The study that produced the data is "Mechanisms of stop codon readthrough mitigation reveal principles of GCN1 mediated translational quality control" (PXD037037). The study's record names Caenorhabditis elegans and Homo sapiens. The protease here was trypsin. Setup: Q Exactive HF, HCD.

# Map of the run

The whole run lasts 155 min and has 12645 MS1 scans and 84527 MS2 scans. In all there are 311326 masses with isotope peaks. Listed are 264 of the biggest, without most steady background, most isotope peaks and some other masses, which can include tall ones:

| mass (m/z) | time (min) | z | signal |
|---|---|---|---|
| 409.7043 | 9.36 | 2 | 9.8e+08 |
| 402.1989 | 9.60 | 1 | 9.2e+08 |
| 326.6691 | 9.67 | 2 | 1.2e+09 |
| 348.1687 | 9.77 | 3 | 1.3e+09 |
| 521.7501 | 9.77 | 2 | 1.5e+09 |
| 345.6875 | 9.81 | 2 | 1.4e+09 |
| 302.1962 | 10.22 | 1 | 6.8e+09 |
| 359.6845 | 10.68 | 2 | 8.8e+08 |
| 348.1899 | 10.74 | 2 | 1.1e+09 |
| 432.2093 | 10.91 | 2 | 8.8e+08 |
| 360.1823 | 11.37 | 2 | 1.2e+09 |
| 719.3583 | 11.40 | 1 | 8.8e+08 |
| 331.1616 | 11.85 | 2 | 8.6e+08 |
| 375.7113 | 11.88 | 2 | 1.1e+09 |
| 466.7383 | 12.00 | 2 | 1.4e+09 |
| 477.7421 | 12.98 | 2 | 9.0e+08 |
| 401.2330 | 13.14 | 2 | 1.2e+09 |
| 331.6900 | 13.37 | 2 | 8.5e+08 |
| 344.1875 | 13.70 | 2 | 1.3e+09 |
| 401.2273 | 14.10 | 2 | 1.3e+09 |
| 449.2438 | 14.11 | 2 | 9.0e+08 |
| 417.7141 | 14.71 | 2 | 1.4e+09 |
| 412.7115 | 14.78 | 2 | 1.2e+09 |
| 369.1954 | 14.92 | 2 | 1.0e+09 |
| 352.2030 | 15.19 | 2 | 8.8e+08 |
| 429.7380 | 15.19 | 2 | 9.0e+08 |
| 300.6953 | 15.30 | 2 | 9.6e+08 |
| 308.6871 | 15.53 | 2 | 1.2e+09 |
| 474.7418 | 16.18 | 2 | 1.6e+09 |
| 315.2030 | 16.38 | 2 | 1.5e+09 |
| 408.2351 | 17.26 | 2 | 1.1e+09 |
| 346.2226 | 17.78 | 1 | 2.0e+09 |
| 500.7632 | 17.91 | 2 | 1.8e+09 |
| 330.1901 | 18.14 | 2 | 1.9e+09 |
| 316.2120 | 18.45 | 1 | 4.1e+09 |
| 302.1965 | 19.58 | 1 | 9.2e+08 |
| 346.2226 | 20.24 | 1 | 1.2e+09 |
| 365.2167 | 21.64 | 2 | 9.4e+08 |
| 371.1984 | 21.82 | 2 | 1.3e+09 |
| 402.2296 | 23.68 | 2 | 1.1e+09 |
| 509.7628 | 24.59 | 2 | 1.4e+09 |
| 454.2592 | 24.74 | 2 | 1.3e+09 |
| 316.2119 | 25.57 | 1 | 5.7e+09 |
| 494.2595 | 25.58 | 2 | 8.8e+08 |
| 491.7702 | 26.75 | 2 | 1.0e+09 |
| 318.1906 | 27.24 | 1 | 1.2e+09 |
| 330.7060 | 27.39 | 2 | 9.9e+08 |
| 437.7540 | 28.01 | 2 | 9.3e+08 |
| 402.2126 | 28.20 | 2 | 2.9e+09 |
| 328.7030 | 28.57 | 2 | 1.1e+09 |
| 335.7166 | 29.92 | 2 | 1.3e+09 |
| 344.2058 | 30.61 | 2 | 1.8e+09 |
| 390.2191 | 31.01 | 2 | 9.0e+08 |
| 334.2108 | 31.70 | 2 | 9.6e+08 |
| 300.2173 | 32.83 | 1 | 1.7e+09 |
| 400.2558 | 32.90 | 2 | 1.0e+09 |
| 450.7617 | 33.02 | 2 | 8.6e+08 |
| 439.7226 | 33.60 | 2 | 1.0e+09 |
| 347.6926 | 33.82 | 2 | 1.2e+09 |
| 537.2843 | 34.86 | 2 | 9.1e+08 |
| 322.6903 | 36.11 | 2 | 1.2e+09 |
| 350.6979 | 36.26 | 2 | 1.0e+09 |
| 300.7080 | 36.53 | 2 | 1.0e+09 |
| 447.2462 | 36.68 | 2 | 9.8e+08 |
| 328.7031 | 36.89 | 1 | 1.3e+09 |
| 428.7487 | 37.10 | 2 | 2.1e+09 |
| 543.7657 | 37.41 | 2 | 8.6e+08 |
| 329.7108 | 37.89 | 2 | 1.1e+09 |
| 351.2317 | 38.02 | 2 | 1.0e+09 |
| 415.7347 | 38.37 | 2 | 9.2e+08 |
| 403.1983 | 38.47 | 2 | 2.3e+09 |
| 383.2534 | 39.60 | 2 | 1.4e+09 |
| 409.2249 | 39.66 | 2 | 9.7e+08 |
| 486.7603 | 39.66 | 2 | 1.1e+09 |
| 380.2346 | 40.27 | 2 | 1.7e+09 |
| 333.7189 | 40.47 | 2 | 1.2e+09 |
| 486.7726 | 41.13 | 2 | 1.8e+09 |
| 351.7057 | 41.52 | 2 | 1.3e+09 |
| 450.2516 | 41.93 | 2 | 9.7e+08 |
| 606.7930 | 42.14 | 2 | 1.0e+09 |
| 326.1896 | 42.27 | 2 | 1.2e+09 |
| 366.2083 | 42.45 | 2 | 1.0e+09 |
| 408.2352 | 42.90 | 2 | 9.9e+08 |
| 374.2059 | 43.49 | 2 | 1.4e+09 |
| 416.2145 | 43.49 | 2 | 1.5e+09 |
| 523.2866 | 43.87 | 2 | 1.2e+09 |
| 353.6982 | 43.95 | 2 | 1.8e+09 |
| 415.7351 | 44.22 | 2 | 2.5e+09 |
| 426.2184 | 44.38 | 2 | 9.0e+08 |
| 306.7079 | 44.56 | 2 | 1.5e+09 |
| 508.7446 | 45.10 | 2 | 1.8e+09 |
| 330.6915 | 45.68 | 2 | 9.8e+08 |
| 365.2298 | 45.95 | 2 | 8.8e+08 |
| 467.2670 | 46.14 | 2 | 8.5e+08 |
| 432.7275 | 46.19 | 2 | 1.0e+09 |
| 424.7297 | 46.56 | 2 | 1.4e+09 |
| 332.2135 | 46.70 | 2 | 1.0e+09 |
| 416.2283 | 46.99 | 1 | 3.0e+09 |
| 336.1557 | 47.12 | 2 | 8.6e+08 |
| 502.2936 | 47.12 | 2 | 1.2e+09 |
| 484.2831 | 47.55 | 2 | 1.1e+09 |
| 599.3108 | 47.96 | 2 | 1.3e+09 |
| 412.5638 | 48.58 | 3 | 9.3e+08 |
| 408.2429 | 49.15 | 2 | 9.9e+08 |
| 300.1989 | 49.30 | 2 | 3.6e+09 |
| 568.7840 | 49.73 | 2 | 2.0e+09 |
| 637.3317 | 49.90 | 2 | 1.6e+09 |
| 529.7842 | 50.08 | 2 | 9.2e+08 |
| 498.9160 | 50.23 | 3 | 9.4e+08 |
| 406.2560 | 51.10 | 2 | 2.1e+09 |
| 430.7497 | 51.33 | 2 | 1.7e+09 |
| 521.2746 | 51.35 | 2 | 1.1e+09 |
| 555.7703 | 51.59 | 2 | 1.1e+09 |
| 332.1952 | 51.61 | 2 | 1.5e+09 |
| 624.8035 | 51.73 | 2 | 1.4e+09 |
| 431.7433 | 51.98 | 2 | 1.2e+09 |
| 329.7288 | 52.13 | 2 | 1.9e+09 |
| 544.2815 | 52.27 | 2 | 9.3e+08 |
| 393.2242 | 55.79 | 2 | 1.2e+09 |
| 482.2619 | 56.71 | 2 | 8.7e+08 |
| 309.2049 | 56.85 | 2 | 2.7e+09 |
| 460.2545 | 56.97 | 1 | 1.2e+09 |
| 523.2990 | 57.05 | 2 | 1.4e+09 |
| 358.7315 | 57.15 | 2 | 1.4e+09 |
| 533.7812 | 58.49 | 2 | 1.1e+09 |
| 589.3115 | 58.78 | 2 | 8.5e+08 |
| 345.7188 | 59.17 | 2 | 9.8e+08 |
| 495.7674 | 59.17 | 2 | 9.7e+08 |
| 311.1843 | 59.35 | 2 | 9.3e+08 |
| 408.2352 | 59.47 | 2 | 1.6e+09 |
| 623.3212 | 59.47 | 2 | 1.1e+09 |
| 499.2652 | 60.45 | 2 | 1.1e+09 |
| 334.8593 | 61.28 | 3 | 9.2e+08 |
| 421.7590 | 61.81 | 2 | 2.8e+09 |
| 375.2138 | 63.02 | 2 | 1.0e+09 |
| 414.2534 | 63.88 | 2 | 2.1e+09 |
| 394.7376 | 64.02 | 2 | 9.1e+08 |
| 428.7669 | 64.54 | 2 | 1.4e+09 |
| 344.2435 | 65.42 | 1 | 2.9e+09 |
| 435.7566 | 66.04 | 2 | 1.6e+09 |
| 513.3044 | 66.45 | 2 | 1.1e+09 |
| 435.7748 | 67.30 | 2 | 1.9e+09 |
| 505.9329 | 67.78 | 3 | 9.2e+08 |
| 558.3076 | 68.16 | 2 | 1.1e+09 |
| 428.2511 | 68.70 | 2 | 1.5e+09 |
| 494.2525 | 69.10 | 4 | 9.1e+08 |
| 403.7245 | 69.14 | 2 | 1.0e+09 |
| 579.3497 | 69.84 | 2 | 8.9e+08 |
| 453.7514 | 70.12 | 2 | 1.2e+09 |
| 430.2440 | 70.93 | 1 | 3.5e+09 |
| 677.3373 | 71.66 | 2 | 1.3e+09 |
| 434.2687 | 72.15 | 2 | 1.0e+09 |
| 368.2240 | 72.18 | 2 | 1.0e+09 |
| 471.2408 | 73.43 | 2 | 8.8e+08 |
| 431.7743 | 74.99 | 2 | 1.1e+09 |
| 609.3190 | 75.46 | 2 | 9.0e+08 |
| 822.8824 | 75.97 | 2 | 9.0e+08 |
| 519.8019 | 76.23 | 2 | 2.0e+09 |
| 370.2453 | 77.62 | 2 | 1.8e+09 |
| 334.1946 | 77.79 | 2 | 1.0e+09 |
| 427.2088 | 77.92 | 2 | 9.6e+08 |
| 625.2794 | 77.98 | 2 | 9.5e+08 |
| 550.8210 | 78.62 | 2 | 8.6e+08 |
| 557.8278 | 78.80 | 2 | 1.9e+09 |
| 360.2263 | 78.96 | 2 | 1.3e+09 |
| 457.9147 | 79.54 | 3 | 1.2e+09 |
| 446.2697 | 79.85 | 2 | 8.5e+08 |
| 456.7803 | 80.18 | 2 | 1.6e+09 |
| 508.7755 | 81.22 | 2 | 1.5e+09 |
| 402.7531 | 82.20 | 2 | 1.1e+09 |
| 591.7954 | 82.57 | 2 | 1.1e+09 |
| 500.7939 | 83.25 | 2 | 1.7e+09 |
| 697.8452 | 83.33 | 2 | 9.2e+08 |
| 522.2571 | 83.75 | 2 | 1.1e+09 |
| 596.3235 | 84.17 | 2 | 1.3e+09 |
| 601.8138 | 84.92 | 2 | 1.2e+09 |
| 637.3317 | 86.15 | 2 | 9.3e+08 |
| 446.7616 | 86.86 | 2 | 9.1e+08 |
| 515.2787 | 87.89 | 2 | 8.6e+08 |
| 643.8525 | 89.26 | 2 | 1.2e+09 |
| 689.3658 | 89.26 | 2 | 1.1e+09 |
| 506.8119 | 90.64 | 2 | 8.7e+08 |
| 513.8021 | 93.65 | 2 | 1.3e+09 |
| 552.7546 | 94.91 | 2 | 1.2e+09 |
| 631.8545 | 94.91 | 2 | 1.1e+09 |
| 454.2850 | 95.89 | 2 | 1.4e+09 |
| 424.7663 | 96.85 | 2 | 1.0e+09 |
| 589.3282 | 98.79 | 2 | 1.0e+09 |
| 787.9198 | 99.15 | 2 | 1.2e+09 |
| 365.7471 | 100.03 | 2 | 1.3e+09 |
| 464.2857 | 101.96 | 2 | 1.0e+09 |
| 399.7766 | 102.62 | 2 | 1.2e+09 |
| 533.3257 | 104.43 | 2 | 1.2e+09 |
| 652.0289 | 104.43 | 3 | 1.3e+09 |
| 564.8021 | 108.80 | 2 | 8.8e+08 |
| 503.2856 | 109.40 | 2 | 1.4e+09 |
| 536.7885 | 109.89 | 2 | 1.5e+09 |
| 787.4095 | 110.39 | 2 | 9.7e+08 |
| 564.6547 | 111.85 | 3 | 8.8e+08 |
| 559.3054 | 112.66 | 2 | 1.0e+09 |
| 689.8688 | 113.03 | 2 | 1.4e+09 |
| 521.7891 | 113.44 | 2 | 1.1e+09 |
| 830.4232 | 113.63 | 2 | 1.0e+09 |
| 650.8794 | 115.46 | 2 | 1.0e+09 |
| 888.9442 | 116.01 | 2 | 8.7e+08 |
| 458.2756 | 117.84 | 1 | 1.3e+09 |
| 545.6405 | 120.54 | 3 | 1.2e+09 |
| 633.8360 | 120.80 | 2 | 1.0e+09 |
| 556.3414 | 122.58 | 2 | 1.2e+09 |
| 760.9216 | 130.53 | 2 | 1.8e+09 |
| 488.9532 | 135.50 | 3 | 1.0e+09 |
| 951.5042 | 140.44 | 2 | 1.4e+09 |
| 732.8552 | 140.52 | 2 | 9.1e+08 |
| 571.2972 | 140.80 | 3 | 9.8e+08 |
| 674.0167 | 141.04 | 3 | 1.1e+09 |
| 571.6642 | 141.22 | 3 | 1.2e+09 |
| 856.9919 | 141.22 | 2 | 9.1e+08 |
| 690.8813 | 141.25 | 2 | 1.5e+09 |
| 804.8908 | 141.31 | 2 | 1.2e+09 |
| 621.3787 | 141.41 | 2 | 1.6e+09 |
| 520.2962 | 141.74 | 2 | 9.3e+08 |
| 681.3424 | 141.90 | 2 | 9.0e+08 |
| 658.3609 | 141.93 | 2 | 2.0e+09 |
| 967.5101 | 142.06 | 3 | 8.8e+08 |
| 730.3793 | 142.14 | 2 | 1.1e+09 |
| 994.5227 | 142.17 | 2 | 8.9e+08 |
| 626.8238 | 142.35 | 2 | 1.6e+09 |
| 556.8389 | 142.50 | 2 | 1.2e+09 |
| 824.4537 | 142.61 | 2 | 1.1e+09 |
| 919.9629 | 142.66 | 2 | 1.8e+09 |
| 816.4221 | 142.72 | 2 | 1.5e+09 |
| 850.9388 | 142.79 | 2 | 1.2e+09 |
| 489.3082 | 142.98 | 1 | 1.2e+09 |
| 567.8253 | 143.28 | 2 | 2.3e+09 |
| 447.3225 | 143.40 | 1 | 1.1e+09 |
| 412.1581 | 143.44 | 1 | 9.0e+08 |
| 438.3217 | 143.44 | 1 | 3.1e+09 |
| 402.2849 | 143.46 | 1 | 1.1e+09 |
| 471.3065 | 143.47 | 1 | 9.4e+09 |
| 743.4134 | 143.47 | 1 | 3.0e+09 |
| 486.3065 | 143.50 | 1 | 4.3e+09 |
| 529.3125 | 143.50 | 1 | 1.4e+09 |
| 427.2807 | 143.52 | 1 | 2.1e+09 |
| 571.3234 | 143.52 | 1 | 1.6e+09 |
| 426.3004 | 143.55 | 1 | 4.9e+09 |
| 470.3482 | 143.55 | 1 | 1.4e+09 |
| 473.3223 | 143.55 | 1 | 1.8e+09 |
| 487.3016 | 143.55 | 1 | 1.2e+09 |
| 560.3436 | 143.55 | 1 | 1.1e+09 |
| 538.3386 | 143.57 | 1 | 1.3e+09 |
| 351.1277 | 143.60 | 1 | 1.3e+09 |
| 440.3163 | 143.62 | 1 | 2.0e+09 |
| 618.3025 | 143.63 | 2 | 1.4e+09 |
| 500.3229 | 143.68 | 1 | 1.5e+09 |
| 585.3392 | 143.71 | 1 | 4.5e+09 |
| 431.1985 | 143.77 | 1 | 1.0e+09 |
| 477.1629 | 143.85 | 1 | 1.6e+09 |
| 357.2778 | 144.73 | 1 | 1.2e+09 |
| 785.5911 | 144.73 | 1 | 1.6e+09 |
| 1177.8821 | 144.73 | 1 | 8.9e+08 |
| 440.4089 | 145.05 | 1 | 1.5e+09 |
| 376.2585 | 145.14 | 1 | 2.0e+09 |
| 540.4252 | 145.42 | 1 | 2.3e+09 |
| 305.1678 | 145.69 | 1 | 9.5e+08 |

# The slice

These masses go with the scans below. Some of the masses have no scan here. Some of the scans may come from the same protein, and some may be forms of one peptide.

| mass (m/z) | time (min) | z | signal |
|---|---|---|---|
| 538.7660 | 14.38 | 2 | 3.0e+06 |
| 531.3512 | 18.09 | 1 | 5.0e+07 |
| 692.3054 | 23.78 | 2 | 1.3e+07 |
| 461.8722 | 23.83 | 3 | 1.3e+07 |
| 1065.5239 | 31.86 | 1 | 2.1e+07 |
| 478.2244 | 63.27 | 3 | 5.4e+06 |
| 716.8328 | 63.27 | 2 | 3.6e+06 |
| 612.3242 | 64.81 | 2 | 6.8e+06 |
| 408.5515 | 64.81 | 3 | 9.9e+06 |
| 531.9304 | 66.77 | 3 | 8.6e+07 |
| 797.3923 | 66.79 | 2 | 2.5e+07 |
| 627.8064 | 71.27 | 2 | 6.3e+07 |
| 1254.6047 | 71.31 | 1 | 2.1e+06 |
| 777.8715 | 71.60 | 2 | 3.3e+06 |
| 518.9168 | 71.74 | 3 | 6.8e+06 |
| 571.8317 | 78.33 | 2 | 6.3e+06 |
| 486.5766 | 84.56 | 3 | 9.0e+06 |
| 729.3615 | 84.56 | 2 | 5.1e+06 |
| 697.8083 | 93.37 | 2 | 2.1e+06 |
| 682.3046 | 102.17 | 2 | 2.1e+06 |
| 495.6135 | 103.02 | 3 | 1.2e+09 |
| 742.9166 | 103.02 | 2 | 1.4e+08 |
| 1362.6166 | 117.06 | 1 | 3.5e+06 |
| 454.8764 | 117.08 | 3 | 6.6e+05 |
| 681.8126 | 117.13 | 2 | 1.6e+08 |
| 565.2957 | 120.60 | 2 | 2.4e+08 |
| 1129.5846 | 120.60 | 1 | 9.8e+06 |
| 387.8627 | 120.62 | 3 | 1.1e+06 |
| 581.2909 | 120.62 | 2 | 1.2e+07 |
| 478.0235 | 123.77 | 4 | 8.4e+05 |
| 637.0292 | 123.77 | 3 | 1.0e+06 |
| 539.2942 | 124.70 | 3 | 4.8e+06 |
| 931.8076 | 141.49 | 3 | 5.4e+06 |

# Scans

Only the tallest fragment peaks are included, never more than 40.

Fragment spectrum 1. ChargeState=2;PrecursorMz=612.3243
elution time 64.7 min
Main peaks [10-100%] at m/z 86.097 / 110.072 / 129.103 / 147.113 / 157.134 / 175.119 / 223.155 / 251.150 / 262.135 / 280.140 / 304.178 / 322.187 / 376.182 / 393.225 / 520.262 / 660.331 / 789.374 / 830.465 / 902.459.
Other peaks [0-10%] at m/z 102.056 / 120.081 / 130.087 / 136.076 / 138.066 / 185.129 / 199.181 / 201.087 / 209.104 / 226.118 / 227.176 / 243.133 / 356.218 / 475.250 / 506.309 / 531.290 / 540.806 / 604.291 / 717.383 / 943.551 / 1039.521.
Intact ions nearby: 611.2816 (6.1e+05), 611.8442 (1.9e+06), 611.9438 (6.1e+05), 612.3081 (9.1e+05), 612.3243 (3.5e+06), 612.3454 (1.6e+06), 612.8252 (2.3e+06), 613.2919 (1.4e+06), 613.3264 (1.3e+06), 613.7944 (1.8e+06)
Candidate: ALHLEELNER
Assignment confidence: confident
From: Eukaryotic translation initiation factor 3 subunit A (egl-45, P34339)
Fragment ions:
| m/z | ion |
|---|---|
| 175.119 | y(1) +R |
| 531.290 | y(4) +LNE |
| 660.331 | y(5) +E |
| 789.374 | y(6) +E |
| 902.459 | y(7) +L |
| 1039.521 | y(8) +H |
| 520.262 | y(8)++ |
| 185.129 | b(2) +AL |
| 322.187 | b(3) +H |
| 304.178 | b(3)-H2O |
| 157.134 | a(2) |
| 223.155 | internal-LH-CO |
| 243.133 | internal-LE |
| 251.150 | internal-LH |
| 86.097 | imm(L/I) |
| 102.056 | imm(E) |
| 110.072 | imm(H) |

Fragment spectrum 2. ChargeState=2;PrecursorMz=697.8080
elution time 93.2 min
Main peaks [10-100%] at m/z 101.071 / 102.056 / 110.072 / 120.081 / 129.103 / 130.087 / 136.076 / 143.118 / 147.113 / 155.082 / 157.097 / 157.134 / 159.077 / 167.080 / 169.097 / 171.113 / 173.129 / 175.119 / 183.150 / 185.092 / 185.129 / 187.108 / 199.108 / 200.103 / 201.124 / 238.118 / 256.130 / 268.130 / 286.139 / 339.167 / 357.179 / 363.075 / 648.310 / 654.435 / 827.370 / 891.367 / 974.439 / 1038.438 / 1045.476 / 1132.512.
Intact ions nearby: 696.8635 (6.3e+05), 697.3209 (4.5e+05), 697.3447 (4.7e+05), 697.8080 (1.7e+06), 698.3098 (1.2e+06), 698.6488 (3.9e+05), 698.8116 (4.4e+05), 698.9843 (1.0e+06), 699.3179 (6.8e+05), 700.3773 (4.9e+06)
Candidate: TPSAFYNEFM(diox)R
Assignment confidence: fairly confident
From: Putative ATP synthase subunit f, mitochondrial (R53.4, Q22021)
Fragment ions:
| m/z | ion |
|---|---|
| 175.119 | y(1) +R |
| 891.367 | y(6) |
| 1038.438 | y(7) +F |
| 199.108 | b(2) +TP |
| 286.139 | b(3) +S |
| 357.179 | b(4) +A |
| 268.130 | b(3)-H2O |
| 339.167 | b(4)-H2O |
| 171.113 | a(2) |
| 238.118 | internal-PSA-H2O |
| 256.130 | internal-PSA |
| 102.056 | imm(E) |
| 120.081 | imm(F) |
| 136.076 | imm(Y) |

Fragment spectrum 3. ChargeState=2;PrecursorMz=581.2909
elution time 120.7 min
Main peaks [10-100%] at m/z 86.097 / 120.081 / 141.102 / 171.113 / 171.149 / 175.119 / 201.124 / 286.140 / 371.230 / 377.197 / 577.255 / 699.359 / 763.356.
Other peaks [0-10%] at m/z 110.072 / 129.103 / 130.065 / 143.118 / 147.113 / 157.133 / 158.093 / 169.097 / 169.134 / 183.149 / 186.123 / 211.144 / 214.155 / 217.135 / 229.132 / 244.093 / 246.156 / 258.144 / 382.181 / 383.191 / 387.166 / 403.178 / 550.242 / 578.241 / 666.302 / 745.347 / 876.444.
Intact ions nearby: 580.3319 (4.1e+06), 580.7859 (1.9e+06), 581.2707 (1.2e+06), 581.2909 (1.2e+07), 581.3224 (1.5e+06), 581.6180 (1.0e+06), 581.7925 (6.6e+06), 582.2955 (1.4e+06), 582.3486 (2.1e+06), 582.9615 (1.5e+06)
Candidate: LGDLPAW(diox)MAR
Assignment confidence: fairly confident
From: Putative ATP synthase subunit f, mitochondrial (R53.4, Q22021)
Fragment ions:
| m/z | ion |
|---|---|
| 175.119 | y(1) +R |
| 246.156 | y(2) +A |
| 377.197 | y(3) +M |
| 666.302 | y(5) +AW(diox) |
| 763.356 | y(6) +P |
| 382.181 | y(6)++ |
| 876.444 | y(7) +L |
| 171.113 | b(2) +LG |
| 286.140 | b(3) +D |
| 158.093 | y(1)-NH3 |
| 229.132 | y(2)-NH3 |
| 577.255 | y(4)-H2O |
| 578.241 | y(4)-NH3 |
| 143.118 | a(2) |
| 258.144 | a(3) |
| 141.102 | internal-PA-CO |
| 169.097 | internal-PA |
| 183.149 | internal-LP-CO |
| 211.144 | internal-LP |
| 383.191 | internal-GDLP |
| 387.166 | internal-PAW(diox) |
| 86.097 | imm(L/I) |

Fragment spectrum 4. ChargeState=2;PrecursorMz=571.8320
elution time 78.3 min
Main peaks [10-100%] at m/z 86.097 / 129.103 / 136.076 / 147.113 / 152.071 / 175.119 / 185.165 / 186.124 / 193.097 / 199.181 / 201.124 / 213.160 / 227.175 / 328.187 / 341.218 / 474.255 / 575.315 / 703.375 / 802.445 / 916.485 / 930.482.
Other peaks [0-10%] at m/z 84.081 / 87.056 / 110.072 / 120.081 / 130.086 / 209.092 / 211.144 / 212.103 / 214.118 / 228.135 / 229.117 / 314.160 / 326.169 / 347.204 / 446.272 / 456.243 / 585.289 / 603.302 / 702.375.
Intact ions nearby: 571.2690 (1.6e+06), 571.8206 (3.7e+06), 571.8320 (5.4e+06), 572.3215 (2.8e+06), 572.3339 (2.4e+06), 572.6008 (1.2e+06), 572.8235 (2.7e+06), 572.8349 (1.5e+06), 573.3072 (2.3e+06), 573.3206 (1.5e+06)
Candidate: ILNVQEVTAR
Assignment confidence: confident
From: Integrin-linked protein kinase homolog pat-4 (pat-4, Q9TZC4)
Fragment ions:
| m/z | ion |
|---|---|
| 175.119 | y(1) +R |
| 347.204 | y(3) +TA |
| 446.272 | y(4) +V |
| 575.315 | y(5) +E |
| 703.375 | y(6) +Q |
| 802.445 | y(7) +V |
| 916.485 | y(8) +N |
| 227.175 | b(2) +IL |
| 341.218 | b(3) +N |
| 199.181 | a(2) |
| 186.124 | internal-NV-CO |
| 201.124 | internal-VT |
| 214.118 | internal-NV |
| 228.135 | internal-LN |
| 229.117 | internal-EV |
| 456.243 | internal-VQEV |
| 86.097 | imm(L/I) |
| 87.056 | imm(N) |

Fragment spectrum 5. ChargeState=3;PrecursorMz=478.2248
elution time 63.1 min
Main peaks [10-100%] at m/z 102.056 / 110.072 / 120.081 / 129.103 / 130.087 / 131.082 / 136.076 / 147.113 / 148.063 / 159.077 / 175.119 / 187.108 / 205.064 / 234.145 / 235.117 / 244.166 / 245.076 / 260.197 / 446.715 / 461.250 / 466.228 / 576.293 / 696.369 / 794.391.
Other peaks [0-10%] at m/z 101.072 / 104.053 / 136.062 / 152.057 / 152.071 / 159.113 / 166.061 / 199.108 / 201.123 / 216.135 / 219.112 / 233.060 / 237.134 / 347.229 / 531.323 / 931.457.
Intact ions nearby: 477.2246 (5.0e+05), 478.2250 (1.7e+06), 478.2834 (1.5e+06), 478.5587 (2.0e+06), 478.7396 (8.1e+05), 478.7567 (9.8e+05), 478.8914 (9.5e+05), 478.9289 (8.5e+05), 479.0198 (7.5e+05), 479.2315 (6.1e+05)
Candidate: SAEDVHGMMQLSK
Assignment confidence: confident
From: Eukaryotic translation initiation factor 3 subunit A (egl-45, P34339)
Fragment ions:
| m/z | ion |
|---|---|
| 147.113 | y(1) +K |
| 234.145 | y(2) +S |
| 347.229 | y(3) +L |
| 794.391 | y(7) |
| 931.457 | y(8) +H |
| 466.228 | y(8)++ |
| 159.077 | b(2) +SA |
| 129.103 | y(1)-H2O |
| 130.087 | y(1)-NH3 |
| 216.135 | y(2)-H2O |
| 131.082 | a(2) |
| 201.123 | internal-LS |
| 237.134 | internal-VH |
| 245.076 | internal-ED |
| 101.072 | imm(Q) |
| 102.056 | imm(E) |
| 104.053 | imm(M) |
| 110.072 | imm(H) |

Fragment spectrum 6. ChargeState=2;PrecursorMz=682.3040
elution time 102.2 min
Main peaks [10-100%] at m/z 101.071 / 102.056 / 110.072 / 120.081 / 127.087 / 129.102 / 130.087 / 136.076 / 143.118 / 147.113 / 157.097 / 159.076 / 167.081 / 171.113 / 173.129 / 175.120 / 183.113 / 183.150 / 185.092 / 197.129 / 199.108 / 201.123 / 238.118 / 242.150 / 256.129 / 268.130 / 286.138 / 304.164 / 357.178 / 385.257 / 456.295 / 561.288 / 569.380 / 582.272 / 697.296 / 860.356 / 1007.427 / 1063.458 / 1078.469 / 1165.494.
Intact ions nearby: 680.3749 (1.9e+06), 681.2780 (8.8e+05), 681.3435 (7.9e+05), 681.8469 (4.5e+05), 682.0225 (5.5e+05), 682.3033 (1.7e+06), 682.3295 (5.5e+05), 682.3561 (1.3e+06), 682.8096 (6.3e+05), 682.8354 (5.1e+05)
Against scan 2, the neutral mass is about 31.01 Da lighter. Recurring here: scan 2's b(2), b(3), b(4) and y(1). Moved by the same mass: scan 2's y(6) to 860.356, y(7) to 1007.427.
Candidate: TPSAFYN(deam)EFMR
Assignment confidence: confident
From: Putative ATP synthase subunit f, mitochondrial (R53.4, Q22021)
Fragment ions:
| m/z | ion |
|---|---|
| 175.120 | y(1) +R |
| 582.272 | y(4) +EFM |
| 697.296 | y(5) +N(deam) |
| 860.356 | y(6) +Y |
| 1007.427 | y(7) +F |
| 1078.469 | y(8) +A |
| 1165.494 | y(9) +S |
| 199.108 | b(2) +TP |
| 286.138 | b(3) +S |
| 357.178 | b(4) +A |
| 268.130 | b(3)-H2O |
| 171.113 | a(2) |
| 157.097 | internal-PS-CO |
| 159.076 | internal-SA |
| 167.081 | internal-PS-H2O |
| 185.092 | internal-PS |
| 238.118 | internal-PSA-H2O |
| 256.129 | internal-PSA |
| 102.056 | imm(E) |
| 120.081 | imm(F) |
| 136.076 | imm(Y) |

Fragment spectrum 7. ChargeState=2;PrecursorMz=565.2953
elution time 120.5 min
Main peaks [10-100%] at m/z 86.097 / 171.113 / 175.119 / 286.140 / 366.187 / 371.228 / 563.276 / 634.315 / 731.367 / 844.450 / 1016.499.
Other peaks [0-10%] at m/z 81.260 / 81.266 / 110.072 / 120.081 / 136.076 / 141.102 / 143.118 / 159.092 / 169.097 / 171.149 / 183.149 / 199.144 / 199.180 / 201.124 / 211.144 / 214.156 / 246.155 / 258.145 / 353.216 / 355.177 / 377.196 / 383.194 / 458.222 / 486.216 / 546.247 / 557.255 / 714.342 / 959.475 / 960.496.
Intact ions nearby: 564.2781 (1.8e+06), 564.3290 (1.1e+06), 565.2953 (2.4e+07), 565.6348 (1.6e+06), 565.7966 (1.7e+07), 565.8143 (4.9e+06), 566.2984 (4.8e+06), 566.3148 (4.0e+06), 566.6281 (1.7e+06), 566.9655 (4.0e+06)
Against scan 3, the neutral mass is about 31.99 Da lighter. Recurring here: scan 3's b(2), b(3), y(1), y(2) and y(3). Moved by the same mass, divided by the ion's charge: that scan's y(5) to 634.315, y(6) to 731.367, y(6)++ to 366.187, y(7) to 844.450.
Candidate: LGDLPAWMAR
Assignment confidence: confident
From: Putative ATP synthase subunit f, mitochondrial (R53.4, Q22021)
Fragment ions:
| m/z | ion |
|---|---|
| 175.119 | y(1) +R |
| 246.155 | y(2) +A |
| 377.196 | y(3) +M |
| 563.276 | y(4) +W |
| 634.315 | y(5) +A |
| 731.367 | y(6) +P |
| 366.187 | y(6)++ |
| 844.450 | y(7) +L |
| 959.475 | y(8) +D |
| 1016.499 | y(9) +G |
| 171.113 | b(2) +LG |
| 286.140 | b(3) +D |
| 546.247 | y(4)-NH3 |
| 714.342 | y(6)-NH3 |
| 143.118 | a(2) |
| 258.145 | a(3) |
| 141.102 | internal-PA-CO |
| 169.097 | internal-PA |
| 183.149 | internal-LP-CO |
| 211.144 | internal-LP |
| 355.177 | internal-PAW |
| 383.194 | internal-GDLP |
| 486.216 | internal-PAWM |
| 557.255 | internal-PAWMA |
| 86.097 | imm(L/I) |
| 159.092 | imm(W) |

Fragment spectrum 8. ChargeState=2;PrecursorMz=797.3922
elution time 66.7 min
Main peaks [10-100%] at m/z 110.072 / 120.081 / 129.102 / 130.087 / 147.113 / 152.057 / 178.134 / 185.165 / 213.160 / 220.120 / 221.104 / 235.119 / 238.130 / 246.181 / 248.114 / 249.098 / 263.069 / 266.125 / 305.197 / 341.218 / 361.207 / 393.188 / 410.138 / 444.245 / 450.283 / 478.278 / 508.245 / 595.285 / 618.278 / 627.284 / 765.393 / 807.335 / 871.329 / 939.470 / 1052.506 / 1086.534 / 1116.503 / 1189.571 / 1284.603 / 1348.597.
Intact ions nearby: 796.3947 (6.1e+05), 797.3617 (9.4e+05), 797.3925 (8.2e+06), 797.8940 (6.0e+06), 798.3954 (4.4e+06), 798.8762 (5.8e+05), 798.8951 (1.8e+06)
Candidate: LVQHPNSYFM(ox)DVK
Assignment confidence: confident
From: Small ribosomal subunit protein eS27 (rps-27, Q9TXP0)
Fragment ions:
| m/z | ion |
|---|---|
| 147.113 | y(1) +K |
| 246.181 | y(2) +V |
| 361.207 | y(3) +D |
| 508.245 | y(4) +M(ox) |
| 1116.503 | y(9) |
| 627.284 | y(10)++ +H |
| 213.160 | b(2) +LV |
| 341.218 | b(3) +Q |
| 478.278 | b(4) +H |
| 939.470 | b(8) |
| 1086.534 | b(9) +F |
| 1348.597 | b(11) +M(ox)D |
| 129.102 | y(1)-H2O |
| 130.087 | y(1)-NH3 |
| 444.245 | y(4)-CH4SO |
| 1052.506 | y(9)-CH4SO |
| 1189.571 | y(10)-CH4SO |
| 595.285 | y(10)-CH4SO++ |
| 618.278 | y(10)-H2O++ |
| 1284.603 | b(11)-CH4SO |
| 185.165 | a(2) |
| 450.283 | a(4) |
| 765.393 | precursor-CH4SO++ |
| 235.119 | internal-HP |
| 238.130 | internal-QH-CO |
| 263.069 | internal-M(ox)D |
| 266.125 | internal-QH |
| 410.138 | internal-FM(ox)D |
| 110.072 | imm(H) |
| 120.081 | imm(F) |

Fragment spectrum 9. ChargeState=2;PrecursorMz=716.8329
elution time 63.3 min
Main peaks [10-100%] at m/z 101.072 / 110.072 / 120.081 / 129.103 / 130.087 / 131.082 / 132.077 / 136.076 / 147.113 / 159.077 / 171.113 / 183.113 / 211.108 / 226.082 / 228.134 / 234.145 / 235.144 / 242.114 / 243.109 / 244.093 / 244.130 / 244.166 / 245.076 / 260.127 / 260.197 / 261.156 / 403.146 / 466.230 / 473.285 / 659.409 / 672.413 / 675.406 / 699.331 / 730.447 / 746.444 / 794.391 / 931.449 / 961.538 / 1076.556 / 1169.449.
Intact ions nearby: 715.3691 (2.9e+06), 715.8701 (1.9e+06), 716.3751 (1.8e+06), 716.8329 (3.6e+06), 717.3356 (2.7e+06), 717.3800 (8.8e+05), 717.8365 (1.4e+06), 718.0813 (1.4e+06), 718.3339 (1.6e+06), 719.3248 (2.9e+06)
Same neutral mass as scan 5, at another charge and at about the same time. The peaks in common include that scan's b(2), y(1), y(2), y(7), y(8) and y(8)++.
Candidate: SAEDVHGMMQLSK
Assignment confidence: confident
From: Eukaryotic translation initiation factor 3 subunit A (egl-45, P34339)
Fragment ions:
| m/z | ion |
|---|---|
| 147.113 | y(1) +K |
| 234.145 | y(2) +S |
| 794.391 | y(7) |
| 931.449 | y(8) +H |
| 466.230 | y(8)++ |
| 159.077 | b(2) +SA |
| 403.146 | b(4) +ED |
| 129.103 | y(1)-H2O |
| 130.087 | y(1)-NH3 |
| 131.082 | a(2) |
| 260.127 | a(3) |
| 101.072 | imm(Q) |
| 110.072 | imm(H) |

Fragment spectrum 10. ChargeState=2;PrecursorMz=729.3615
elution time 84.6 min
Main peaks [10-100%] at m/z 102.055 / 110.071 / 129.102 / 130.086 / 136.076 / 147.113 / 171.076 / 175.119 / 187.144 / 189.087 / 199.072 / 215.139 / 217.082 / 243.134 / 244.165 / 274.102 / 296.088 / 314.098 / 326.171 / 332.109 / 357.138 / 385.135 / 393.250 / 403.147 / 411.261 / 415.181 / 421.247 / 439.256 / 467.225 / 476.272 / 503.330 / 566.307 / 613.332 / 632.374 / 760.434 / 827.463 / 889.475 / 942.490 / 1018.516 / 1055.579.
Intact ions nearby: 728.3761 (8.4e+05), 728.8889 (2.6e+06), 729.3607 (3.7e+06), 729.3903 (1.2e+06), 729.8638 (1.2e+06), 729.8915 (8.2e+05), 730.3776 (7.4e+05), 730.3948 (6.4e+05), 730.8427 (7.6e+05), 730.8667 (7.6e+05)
Candidate: ESDALDTLHDTIK
Assignment confidence: confident
From: Eukaryotic translation initiation factor 3 subunit A (egl-45, P34339)
Fragment ions:
| m/z | ion |
|---|---|
| 147.113 | y(1) +K |
| 476.272 | y(4) +DTI |
| 613.332 | y(5) +H |
| 827.463 | y(7) +TL |
| 942.490 | y(8) +D |
| 1055.579 | y(9) +L |
| 217.082 | b(2) +ES |
| 332.109 | b(3) +D |
| 403.147 | b(4) +A |
| 129.102 | y(1)-H2O |
| 130.086 | y(1)-NH3 |
| 199.072 | b(2)-H2O |
| 314.098 | b(3)-H2O |
| 385.135 | b(4)-H2O |
| 102.055 | a(1) |
| 189.087 | a(2) |
| 187.144 | internal-TL-CO |
| 215.139 | internal-TL |
| 274.102 | internal-SDA |
| 415.181 | internal-DALD |
| 467.225 | internal-DTLH |
| 110.071 | imm(H) |

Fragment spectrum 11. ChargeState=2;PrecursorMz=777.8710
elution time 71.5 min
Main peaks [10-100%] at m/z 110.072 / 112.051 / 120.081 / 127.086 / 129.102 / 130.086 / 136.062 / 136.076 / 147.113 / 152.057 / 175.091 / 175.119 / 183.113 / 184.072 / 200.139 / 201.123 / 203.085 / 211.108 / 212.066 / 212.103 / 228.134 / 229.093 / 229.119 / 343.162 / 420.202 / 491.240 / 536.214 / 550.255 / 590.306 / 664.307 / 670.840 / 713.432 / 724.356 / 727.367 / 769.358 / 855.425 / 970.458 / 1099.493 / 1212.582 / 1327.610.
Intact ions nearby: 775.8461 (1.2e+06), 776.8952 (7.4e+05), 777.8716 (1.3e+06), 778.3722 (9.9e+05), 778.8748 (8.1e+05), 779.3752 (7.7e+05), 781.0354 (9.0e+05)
Candidate: NLDIEDQHVANMR
Assignment confidence: confident
From: Eukaryotic translation initiation factor 3 subunit A (egl-45, P34339)
Fragment ions:
| m/z | ion |
|---|---|
| 175.119 | y(1) +R |
| 420.202 | y(3) +NM |
| 491.240 | y(4) +A |
| 590.306 | y(5) +V |
| 727.367 | y(6) +H |
| 855.425 | y(7) +Q |
| 970.458 | y(8) +D |
| 1099.493 | y(9) +E |
| 550.255 | y(9)++ |
| 1212.582 | y(10) +I |
| 1327.610 | y(11) +D |
| 664.307 | y(11)++ |
| 228.134 | b(2) +NL |
| 343.162 | b(3) +D |
| 211.108 | b(2)-NH3 |
| 200.139 | a(2) |
| 769.358 | precursor-NH3++ |
| 201.123 | internal-LD-CO |
| 229.119 | internal-LD |
| 110.072 | imm(H) |

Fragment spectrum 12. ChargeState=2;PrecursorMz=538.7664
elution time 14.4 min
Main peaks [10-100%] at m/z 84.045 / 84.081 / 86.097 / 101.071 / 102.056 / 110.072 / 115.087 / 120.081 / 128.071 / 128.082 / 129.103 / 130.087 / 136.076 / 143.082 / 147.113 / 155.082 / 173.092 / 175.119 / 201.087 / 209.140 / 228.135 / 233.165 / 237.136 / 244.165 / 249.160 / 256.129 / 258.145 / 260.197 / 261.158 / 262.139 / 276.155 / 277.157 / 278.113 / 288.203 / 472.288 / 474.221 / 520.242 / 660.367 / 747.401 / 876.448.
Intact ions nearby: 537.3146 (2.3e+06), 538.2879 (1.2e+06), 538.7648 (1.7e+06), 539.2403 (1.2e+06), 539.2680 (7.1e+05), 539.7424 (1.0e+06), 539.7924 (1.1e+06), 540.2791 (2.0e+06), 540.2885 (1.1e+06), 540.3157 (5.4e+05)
Candidate: AEESSQNALK
Assignment confidence: confident
From: Chromo domain-containing protein (cec-7, Q9XWW0)
Fragment ions:
| m/z | ion |
|---|---|
| 147.113 | y(1) +K |
| 260.197 | y(2) +L |
| 660.367 | y(6) |
| 747.401 | y(7) +S |
| 876.448 | y(8) +E |
| 201.087 | b(2) +AE |
| 129.103 | y(1)-H2O |
| 130.087 | y(1)-NH3 |
| 173.092 | a(2) |
| 84.045 | imm(E-H2O) |
| 84.081 | imm(K-NH3) |
| 86.097 | imm(L/I) |
| 101.071 | imm(Q) |
| 102.056 | imm(E) |

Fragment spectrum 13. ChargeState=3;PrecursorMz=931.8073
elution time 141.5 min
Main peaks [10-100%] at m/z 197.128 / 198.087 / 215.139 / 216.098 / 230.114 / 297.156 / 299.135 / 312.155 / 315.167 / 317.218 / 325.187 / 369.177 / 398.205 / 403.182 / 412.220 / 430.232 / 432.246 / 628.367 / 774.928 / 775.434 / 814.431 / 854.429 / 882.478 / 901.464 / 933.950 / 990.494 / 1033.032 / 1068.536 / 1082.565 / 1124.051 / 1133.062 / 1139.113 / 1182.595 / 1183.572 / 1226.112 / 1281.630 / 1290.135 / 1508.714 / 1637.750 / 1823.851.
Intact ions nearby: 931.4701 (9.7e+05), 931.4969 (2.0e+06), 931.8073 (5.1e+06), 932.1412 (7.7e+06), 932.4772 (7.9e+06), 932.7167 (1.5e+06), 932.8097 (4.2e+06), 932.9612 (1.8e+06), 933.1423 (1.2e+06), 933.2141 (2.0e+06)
Candidate: no peptide assigned

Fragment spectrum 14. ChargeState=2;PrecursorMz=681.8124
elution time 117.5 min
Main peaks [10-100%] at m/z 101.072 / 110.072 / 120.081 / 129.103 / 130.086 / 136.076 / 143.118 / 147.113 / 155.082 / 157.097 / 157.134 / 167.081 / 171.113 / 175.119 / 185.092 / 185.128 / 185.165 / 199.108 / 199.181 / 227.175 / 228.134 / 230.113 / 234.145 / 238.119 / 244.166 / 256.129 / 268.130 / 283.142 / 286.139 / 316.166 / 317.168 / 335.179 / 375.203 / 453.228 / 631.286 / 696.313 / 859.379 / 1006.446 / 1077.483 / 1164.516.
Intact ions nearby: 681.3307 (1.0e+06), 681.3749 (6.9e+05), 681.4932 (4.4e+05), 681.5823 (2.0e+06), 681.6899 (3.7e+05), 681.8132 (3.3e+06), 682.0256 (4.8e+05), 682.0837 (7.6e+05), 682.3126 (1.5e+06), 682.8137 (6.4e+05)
Against scan 6, the neutral mass is about 0.98 Da lighter. Recurring here: scan 6's b(2), b(3) and y(1). Shifted by that mass: that scan's y(5) to 696.313, y(6) to 859.379, y(7) to 1006.446, y(8) to 1077.483, y(9) to 1164.516.
Candidate: TPSAFYNEFMR
Assignment confidence: confident
From: Putative ATP synthase subunit f, mitochondrial (R53.4, Q22021)
Fragment ions:
| m/z | ion |
|---|---|
| 175.119 | y(1) +R |
| 453.228 | y(3) +FM |
| 696.313 | y(5) +NE |
| 859.379 | y(6) +Y |
| 1006.446 | y(7) +F |
| 1077.483 | y(8) +A |
| 1164.516 | y(9) +S |
| 631.286 | y(10)++ +P |
| 199.108 | b(2) +TP |
| 286.139 | b(3) +S |
| 268.130 | b(3)-H2O |
| 171.113 | a(2) |
| 157.097 | internal-PS-CO |
| 167.081 | internal-PS-H2O |
| 185.092 | internal-PS |
| 238.119 | internal-PSA-H2O |
| 256.129 | internal-PSA |
| 120.081 | imm(F) |
| 136.076 | imm(Y) |

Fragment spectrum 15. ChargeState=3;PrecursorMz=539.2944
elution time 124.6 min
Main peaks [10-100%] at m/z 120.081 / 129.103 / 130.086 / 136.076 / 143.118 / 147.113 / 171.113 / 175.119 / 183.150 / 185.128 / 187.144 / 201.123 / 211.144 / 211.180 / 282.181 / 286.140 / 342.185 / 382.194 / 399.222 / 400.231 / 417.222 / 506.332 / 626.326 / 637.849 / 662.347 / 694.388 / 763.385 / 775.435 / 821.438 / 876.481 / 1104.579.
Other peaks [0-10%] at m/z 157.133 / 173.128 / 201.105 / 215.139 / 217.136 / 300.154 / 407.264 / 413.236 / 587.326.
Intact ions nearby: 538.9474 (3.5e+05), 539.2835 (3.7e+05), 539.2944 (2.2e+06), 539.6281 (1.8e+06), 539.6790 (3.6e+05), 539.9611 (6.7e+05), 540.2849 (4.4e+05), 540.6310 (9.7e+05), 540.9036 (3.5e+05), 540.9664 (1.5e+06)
Candidate: MPLAVDLLHPEPQR
Assignment confidence: confident
From: Small ribosomal subunit protein eS27 (rps-27, Q9TXP0)
Fragment ions:
| m/z | ion |
|---|---|
| 175.119 | y(1) +R |
| 400.231 | y(3) +PQ |
| 626.326 | y(5) +PE |
| 763.385 | y(6) +H |
| 382.194 | y(6)++ |
| 1104.579 | y(9) +DLL |
| 637.849 | y(11)++ +AV |
| 694.388 | y(12)++ +L |
| 342.185 | b(3) +MPL |
| 201.105 | a(2) |
| 282.181 | internal-PLA |
| 286.140 | internal-AVD |
| 399.222 | internal-LAVD |

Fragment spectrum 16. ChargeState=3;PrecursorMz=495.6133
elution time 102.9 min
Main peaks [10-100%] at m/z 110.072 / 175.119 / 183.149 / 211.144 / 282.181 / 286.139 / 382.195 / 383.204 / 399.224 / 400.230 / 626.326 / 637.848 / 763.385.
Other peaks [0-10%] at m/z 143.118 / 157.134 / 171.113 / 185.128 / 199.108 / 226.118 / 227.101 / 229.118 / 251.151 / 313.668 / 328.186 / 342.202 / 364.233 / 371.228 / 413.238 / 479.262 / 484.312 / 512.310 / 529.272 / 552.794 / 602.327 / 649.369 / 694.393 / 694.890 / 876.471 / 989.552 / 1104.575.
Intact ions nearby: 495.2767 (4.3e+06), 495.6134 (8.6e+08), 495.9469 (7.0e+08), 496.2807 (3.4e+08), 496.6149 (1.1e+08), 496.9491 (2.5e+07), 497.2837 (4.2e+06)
Relative to scan 15, this peptide measures about 131.04 Da lighter. The peaks in common include that scan's y(1), y(3), y(5), y(6), y(6)++, y(9), y(11)++ and y(12)++. Shifted by that mass: scan 15's b(3) to 211.144 (b(2) here).
Candidate: PLAVDLLHPEPQR
Assignment confidence: confident
From: Small ribosomal subunit protein eS27 (rps-27, Q9TXP0)
Fragment ions:
| m/z | ion |
|---|---|
| 175.119 | y(1) +R |
| 400.230 | y(3) +PQ |
| 529.272 | y(4) +E |
| 626.326 | y(5) +P |
| 313.668 | y(5)++ |
| 763.385 | y(6) +H |
| 382.195 | y(6)++ |
| 876.471 | y(7) +L |
| 989.552 | y(8) +L |
| 1104.575 | y(9) +D |
| 552.794 | y(9)++ |
| 602.327 | y(10)++ +V |
| 637.848 | y(11)++ +A |
| 694.393 | y(12)++ +L |
| 211.144 | b(2) +PL |
| 282.181 | b(3) +A |
| 383.204 | y(3)-NH3 |
| 183.149 | a(2) |
| 143.118 | internal-AV-CO |
| 157.134 | internal-LA-CO |
| 171.113 | internal-AV |
| 185.128 | internal-LA |
| 199.108 | internal-PE-CO |
| 226.118 | internal-PQ |
| 227.101 | internal-PE |
| 229.118 | internal-DL |
| 251.151 | internal-LH |
| 286.139 | internal-AVD |
| 328.186 | internal-VDL |
| 342.202 | internal-DLL |
| 364.233 | internal-LLH |
| 399.224 | internal-LAVD |
| 479.262 | internal-DLLH |
| 110.072 | imm(H) |
| 694.890 | y(12)++ isotope |

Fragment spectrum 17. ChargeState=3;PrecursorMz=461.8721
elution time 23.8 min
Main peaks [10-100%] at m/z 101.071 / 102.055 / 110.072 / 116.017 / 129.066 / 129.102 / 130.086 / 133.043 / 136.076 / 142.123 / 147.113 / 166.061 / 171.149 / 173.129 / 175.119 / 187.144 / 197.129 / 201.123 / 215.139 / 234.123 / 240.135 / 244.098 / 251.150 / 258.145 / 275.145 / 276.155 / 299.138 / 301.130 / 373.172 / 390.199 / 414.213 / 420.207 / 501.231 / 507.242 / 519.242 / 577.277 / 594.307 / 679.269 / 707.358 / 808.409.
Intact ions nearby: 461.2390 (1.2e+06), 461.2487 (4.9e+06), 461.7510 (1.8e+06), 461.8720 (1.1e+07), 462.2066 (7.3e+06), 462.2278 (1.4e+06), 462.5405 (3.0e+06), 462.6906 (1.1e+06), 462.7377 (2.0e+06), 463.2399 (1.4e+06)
Candidate: IHYYQC(cam)ENEK
Assignment confidence: confident
From: Protein sleepless (C15H9.9, Q18032)
Fragment ions:
| m/z | ion |
|---|---|
| 147.113 | y(1) +K |
| 276.155 | y(2) +E |
| 390.199 | y(3) +N |
| 519.242 | y(4) +E |
| 679.269 | y(5) +C(cam) |
| 251.150 | b(2) +IH |
| 414.213 | b(3) +Y |
| 577.277 | b(4) +Y |
| 129.102 | y(1)-H2O |
| 130.086 | y(1)-NH3 |
| 258.145 | y(2)-H2O |
| 373.172 | y(3)-NH3 |
| 501.231 | y(4)-H2O |
| 301.130 | internal-HY |
| 101.071 | imm(Q) |
| 102.055 | imm(E) |
| 110.072 | imm(H) |
| 133.043 | imm(C(cam)) |
| 136.076 | imm(Y) |

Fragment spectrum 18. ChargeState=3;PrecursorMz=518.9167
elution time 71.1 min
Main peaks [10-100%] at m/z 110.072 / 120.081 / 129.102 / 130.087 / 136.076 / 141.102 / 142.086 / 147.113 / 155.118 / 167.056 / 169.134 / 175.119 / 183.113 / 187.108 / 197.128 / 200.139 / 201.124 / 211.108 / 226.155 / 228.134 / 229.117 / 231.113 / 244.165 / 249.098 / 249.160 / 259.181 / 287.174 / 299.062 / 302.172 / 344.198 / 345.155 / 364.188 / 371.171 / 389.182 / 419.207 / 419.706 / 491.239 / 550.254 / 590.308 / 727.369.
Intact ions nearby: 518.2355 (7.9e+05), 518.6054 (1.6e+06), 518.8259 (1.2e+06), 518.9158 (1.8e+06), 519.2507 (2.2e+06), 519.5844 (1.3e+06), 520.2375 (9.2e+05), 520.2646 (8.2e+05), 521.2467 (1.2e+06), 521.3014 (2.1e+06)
The same neutral mass as scan 11, at another charge and at about the same time. Shared peaks include scan 11's b(2), y(1), y(4), y(5), y(6) and y(9)++.
Candidate: NLDIEDQHVANMR
Assignment confidence: confident
From: Eukaryotic translation initiation factor 3 subunit A (egl-45, P34339)
Fragment ions:
| m/z | ion |
|---|---|
| 175.119 | y(1) +R |
| 491.239 | y(4) +ANM |
| 590.308 | y(5) +V |
| 727.369 | y(6) +H |
| 364.188 | y(6)++ |
| 550.254 | y(9)++ +EDQ |
| 228.134 | b(2) +NL |
| 419.706 | y(7)-NH3++ |
| 211.108 | b(2)-NH3 |
| 200.139 | a(2) |
| 110.072 | imm(H) |

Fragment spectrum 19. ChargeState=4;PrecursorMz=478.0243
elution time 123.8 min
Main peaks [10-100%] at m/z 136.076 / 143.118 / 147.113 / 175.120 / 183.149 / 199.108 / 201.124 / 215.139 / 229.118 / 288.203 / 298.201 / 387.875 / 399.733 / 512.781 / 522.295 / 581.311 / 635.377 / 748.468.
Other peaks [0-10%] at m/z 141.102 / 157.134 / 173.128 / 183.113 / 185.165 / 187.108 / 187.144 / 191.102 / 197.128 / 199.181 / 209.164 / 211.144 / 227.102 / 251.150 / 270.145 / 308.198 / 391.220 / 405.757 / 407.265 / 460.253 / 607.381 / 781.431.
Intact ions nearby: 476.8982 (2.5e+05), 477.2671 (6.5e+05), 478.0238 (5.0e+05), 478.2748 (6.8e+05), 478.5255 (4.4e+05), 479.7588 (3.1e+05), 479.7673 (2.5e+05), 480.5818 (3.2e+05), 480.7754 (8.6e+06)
Candidate: (+26)-PLAVDLLHPEPQREIR
Assignment confidence: fairly confident
From: Small ribosomal subunit protein eS27 (rps-27, Q9TXP0)
Fragment ions:
| m/z | ion |
|---|---|
| 175.120 | y(1) +R |
| 288.203 | y(2) +I |
| 399.733 | y(6)++ |
| 512.781 | y(8)++ +PE |
| 581.311 | y(9)++ +H |
| 387.875 | y(9)+++ |
| 308.198 | b(3) +(+26)-PLA |
| 407.265 | b(4) +V |
| 522.295 | b(5) +D |
| 635.377 | b(6) +L |
| 748.468 | b(7) +L |
| 781.431 | y(6)-NH3 |
| 391.220 | y(6)-NH3++ |
| 209.164 | a(2) |
| 607.381 | a(6) |
| 199.108 | internal-PE-CO |
| 201.124 | internal-DL-CO |
| 227.102 | internal-PE |
| 229.118 | internal-DL |
| 251.150 | internal-LH |

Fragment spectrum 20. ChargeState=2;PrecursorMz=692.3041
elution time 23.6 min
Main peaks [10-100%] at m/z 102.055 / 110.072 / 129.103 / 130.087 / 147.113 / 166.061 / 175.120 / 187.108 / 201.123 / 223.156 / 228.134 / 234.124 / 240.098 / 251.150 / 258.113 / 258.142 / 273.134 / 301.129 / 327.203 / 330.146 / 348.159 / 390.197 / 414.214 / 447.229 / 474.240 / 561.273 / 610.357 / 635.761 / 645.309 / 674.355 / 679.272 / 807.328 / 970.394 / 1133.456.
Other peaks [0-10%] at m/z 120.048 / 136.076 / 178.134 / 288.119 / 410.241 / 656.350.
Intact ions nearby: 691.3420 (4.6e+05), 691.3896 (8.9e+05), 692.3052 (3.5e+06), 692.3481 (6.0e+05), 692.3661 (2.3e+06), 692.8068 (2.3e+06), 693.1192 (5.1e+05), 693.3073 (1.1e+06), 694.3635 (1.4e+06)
The same neutral mass as scan 17, in a different charge state and at about the same time. Recurring here: that scan's b(2), b(3), y(1), y(3) and y(5).
Candidate: IHYYQC(cam)ENEK
Assignment confidence: confident
From: Protein sleepless (C15H9.9, Q18032)
Fragment ions:
| m/z | ion |
|---|---|
| 147.113 | y(1) +K |
| 390.197 | y(3) +NE |
| 679.272 | y(5) +C(cam)E |
| 807.328 | y(6) +Q |
| 970.394 | y(7) +Y |
| 1133.456 | y(8) +Y |
| 635.761 | y(9)++ +H |
| 251.150 | b(2) +IH |
| 414.214 | b(3) +Y |
| 129.103 | y(1)-H2O |
| 130.087 | y(1)-NH3 |
| 258.142 | y(2)-H2O |
| 223.156 | a(2) |
| 273.134 | internal-HY-CO |
| 301.129 | internal-HY |
| 102.055 | imm(E) |
| 110.072 | imm(H) |
| 136.076 | imm(Y) |

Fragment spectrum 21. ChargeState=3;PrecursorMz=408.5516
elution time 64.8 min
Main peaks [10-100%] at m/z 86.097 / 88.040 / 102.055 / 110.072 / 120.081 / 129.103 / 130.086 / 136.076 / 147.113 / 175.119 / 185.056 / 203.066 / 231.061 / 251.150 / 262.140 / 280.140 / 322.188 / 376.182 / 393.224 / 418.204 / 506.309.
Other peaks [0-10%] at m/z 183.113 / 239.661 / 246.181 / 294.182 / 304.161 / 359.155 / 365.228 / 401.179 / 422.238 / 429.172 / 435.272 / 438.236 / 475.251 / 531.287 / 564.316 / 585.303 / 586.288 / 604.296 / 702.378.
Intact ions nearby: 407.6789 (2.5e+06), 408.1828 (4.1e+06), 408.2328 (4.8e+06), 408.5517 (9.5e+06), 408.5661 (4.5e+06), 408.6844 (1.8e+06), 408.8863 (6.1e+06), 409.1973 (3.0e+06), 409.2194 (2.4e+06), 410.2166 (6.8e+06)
The same neutral mass as scan 1, at another charge and at about the same time. Shared peaks include that scan's b(3), y(1) and y(4).
Candidate: ALHLEELNER
Assignment confidence: confident
From: Eukaryotic translation initiation factor 3 subunit A (egl-45, P34339)
Fragment ions:
| m/z | ion |
|---|---|
| 175.119 | y(1) +R |
| 304.161 | y(2) +E |
| 418.204 | y(3) +N |
| 531.287 | y(4) +L |
| 322.188 | b(3) +ALH |
| 435.272 | b(4) +L |
| 564.316 | b(5) +E |
| 401.179 | y(3)-NH3 |
| 86.097 | imm(L/I) |
| 102.055 | imm(E) |
| 110.072 | imm(H) |

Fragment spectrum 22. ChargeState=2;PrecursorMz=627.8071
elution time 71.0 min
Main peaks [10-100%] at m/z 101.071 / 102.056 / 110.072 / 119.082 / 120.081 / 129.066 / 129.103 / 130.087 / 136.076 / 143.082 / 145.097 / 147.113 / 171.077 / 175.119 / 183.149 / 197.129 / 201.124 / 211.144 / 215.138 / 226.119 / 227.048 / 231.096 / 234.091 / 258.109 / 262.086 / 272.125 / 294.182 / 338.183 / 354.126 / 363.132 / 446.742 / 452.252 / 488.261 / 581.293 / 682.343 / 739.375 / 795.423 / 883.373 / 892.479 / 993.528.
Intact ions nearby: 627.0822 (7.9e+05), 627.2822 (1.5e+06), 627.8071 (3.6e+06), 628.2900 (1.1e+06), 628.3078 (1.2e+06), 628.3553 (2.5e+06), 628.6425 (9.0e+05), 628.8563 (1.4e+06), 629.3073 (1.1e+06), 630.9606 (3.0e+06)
Candidate: TC(cam)TPLTEGTFK
Assignment confidence: confident
From: Protein sleepless (C15H9.9, Q18032)
Fragment ions:
| m/z | ion |
|---|---|
| 147.113 | y(1) +K |
| 294.182 | y(2) +F |
| 452.252 | y(4) +GT |
| 581.293 | y(5) +E |
| 682.343 | y(6) +T |
| 795.423 | y(7) +L |
| 892.479 | y(8) +P |
| 446.742 | y(8)++ |
| 993.528 | y(9) +T |
| 262.086 | b(2) +TC(cam) |
| 363.132 | b(3) +T |
| 129.103 | y(1)-H2O |
| 130.087 | y(1)-NH3 |
| 488.261 | y(9)-H2O++ |
| 234.091 | a(2) |
| 183.149 | internal-PL-CO |
| 197.129 | internal-LT-H2O |
| 211.144 | internal-PL |
| 215.138 | internal-LT |
| 231.096 | internal-TE |
| 102.056 | imm(E) |
| 120.081 | imm(F) |

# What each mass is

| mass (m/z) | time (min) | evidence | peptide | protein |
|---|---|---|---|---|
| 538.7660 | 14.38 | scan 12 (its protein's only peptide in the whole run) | AEESSQNALK | cec-7 (rests on one peptide) |
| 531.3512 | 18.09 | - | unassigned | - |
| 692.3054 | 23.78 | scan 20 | IHYYQC(cam)ENEK | C15H9.9 |
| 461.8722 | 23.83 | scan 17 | IHYYQC(cam)ENEK | C15H9.9 |
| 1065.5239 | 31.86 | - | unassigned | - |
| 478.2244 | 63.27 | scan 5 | SAEDVHGMMQLSK | egl-45 |
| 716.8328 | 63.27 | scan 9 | SAEDVHGMMQLSK | egl-45 |
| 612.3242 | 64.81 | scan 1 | ALHLEELNER | egl-45 |
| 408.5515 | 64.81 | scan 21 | ALHLEELNER | egl-45 |
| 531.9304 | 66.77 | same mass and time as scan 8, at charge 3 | LVQHPNSYFM(ox)DVK | rps-27 |
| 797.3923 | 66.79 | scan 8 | LVQHPNSYFM(ox)DVK | rps-27 |
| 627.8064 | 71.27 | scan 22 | TC(cam)TPLTEGTFK | C15H9.9 |
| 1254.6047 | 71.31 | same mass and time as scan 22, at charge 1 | TC(cam)TPLTEGTFK | C15H9.9 |
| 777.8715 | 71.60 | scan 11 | NLDIEDQHVANMR | egl-45 |
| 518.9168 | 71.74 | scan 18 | NLDIEDQHVANMR | egl-45 |
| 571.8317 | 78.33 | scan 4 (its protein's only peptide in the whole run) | ILNVQEVTAR | pat-4 (rests on one peptide) |
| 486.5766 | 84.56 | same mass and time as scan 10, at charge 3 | ESDALDTLHDTIK | egl-45 |
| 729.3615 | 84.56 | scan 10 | ESDALDTLHDTIK | egl-45 |
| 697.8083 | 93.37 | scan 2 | TPSAFYNEFM(diox)R | R53.4 |
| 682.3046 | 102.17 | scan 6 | TPSAFYN(deam)EFMR | R53.4 |
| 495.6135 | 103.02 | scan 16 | PLAVDLLHPEPQR | rps-27 |
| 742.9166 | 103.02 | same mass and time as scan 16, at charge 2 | PLAVDLLHPEPQR | rps-27 |
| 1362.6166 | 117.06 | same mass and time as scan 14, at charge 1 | TPSAFYNEFMR | R53.4 |
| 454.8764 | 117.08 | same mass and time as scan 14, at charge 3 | TPSAFYNEFMR | R53.4 |
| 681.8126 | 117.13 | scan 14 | TPSAFYNEFMR | R53.4 |
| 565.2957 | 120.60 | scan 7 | LGDLPAWMAR | R53.4 |
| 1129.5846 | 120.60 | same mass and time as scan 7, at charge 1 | LGDLPAWMAR | R53.4 |
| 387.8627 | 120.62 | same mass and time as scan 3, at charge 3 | LGDLPAW(diox)MAR | R53.4 |
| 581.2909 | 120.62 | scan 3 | LGDLPAW(diox)MAR | R53.4 |
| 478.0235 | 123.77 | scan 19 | (+26)-PLAVDLLHPEPQREIR | rps-27 |
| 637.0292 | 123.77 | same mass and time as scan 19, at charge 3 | (+26)-PLAVDLLHPEPQREIR | rps-27 |
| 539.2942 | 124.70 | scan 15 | MPLAVDLLHPEPQR | rps-27 |
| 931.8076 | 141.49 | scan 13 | unassigned | - |

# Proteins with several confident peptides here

- Scans 1, 5, 9, 10, 11, 18 and 21: 4 peptides of Eukaryotic translation initiation factor 3 subunit A (egl-45, P34339). These scans cover residues 25-37, 257-269, 351-363 and 712-721 of its 1076 residues.
- Scans 2, 3, 6, 7 and 14: 2 peptides of Putative ATP synthase subunit f, mitochondrial (R53.4, Q22021). These scans cover residues 79-88 and 92-102 of its 153 residues.
- Scans 8, 15, 16 and 19: 4 peptides of Small ribosomal subunit protein eS27 (rps-27, Q9TXP0). These scans cover residues 1-17 and 24-36 of its 83 residues.
- Scans 17, 20 and 22: 2 peptides of Protein sleepless (C15H9.9, Q18032). These scans cover residues 47-57 and 101-110 of its 137 residues.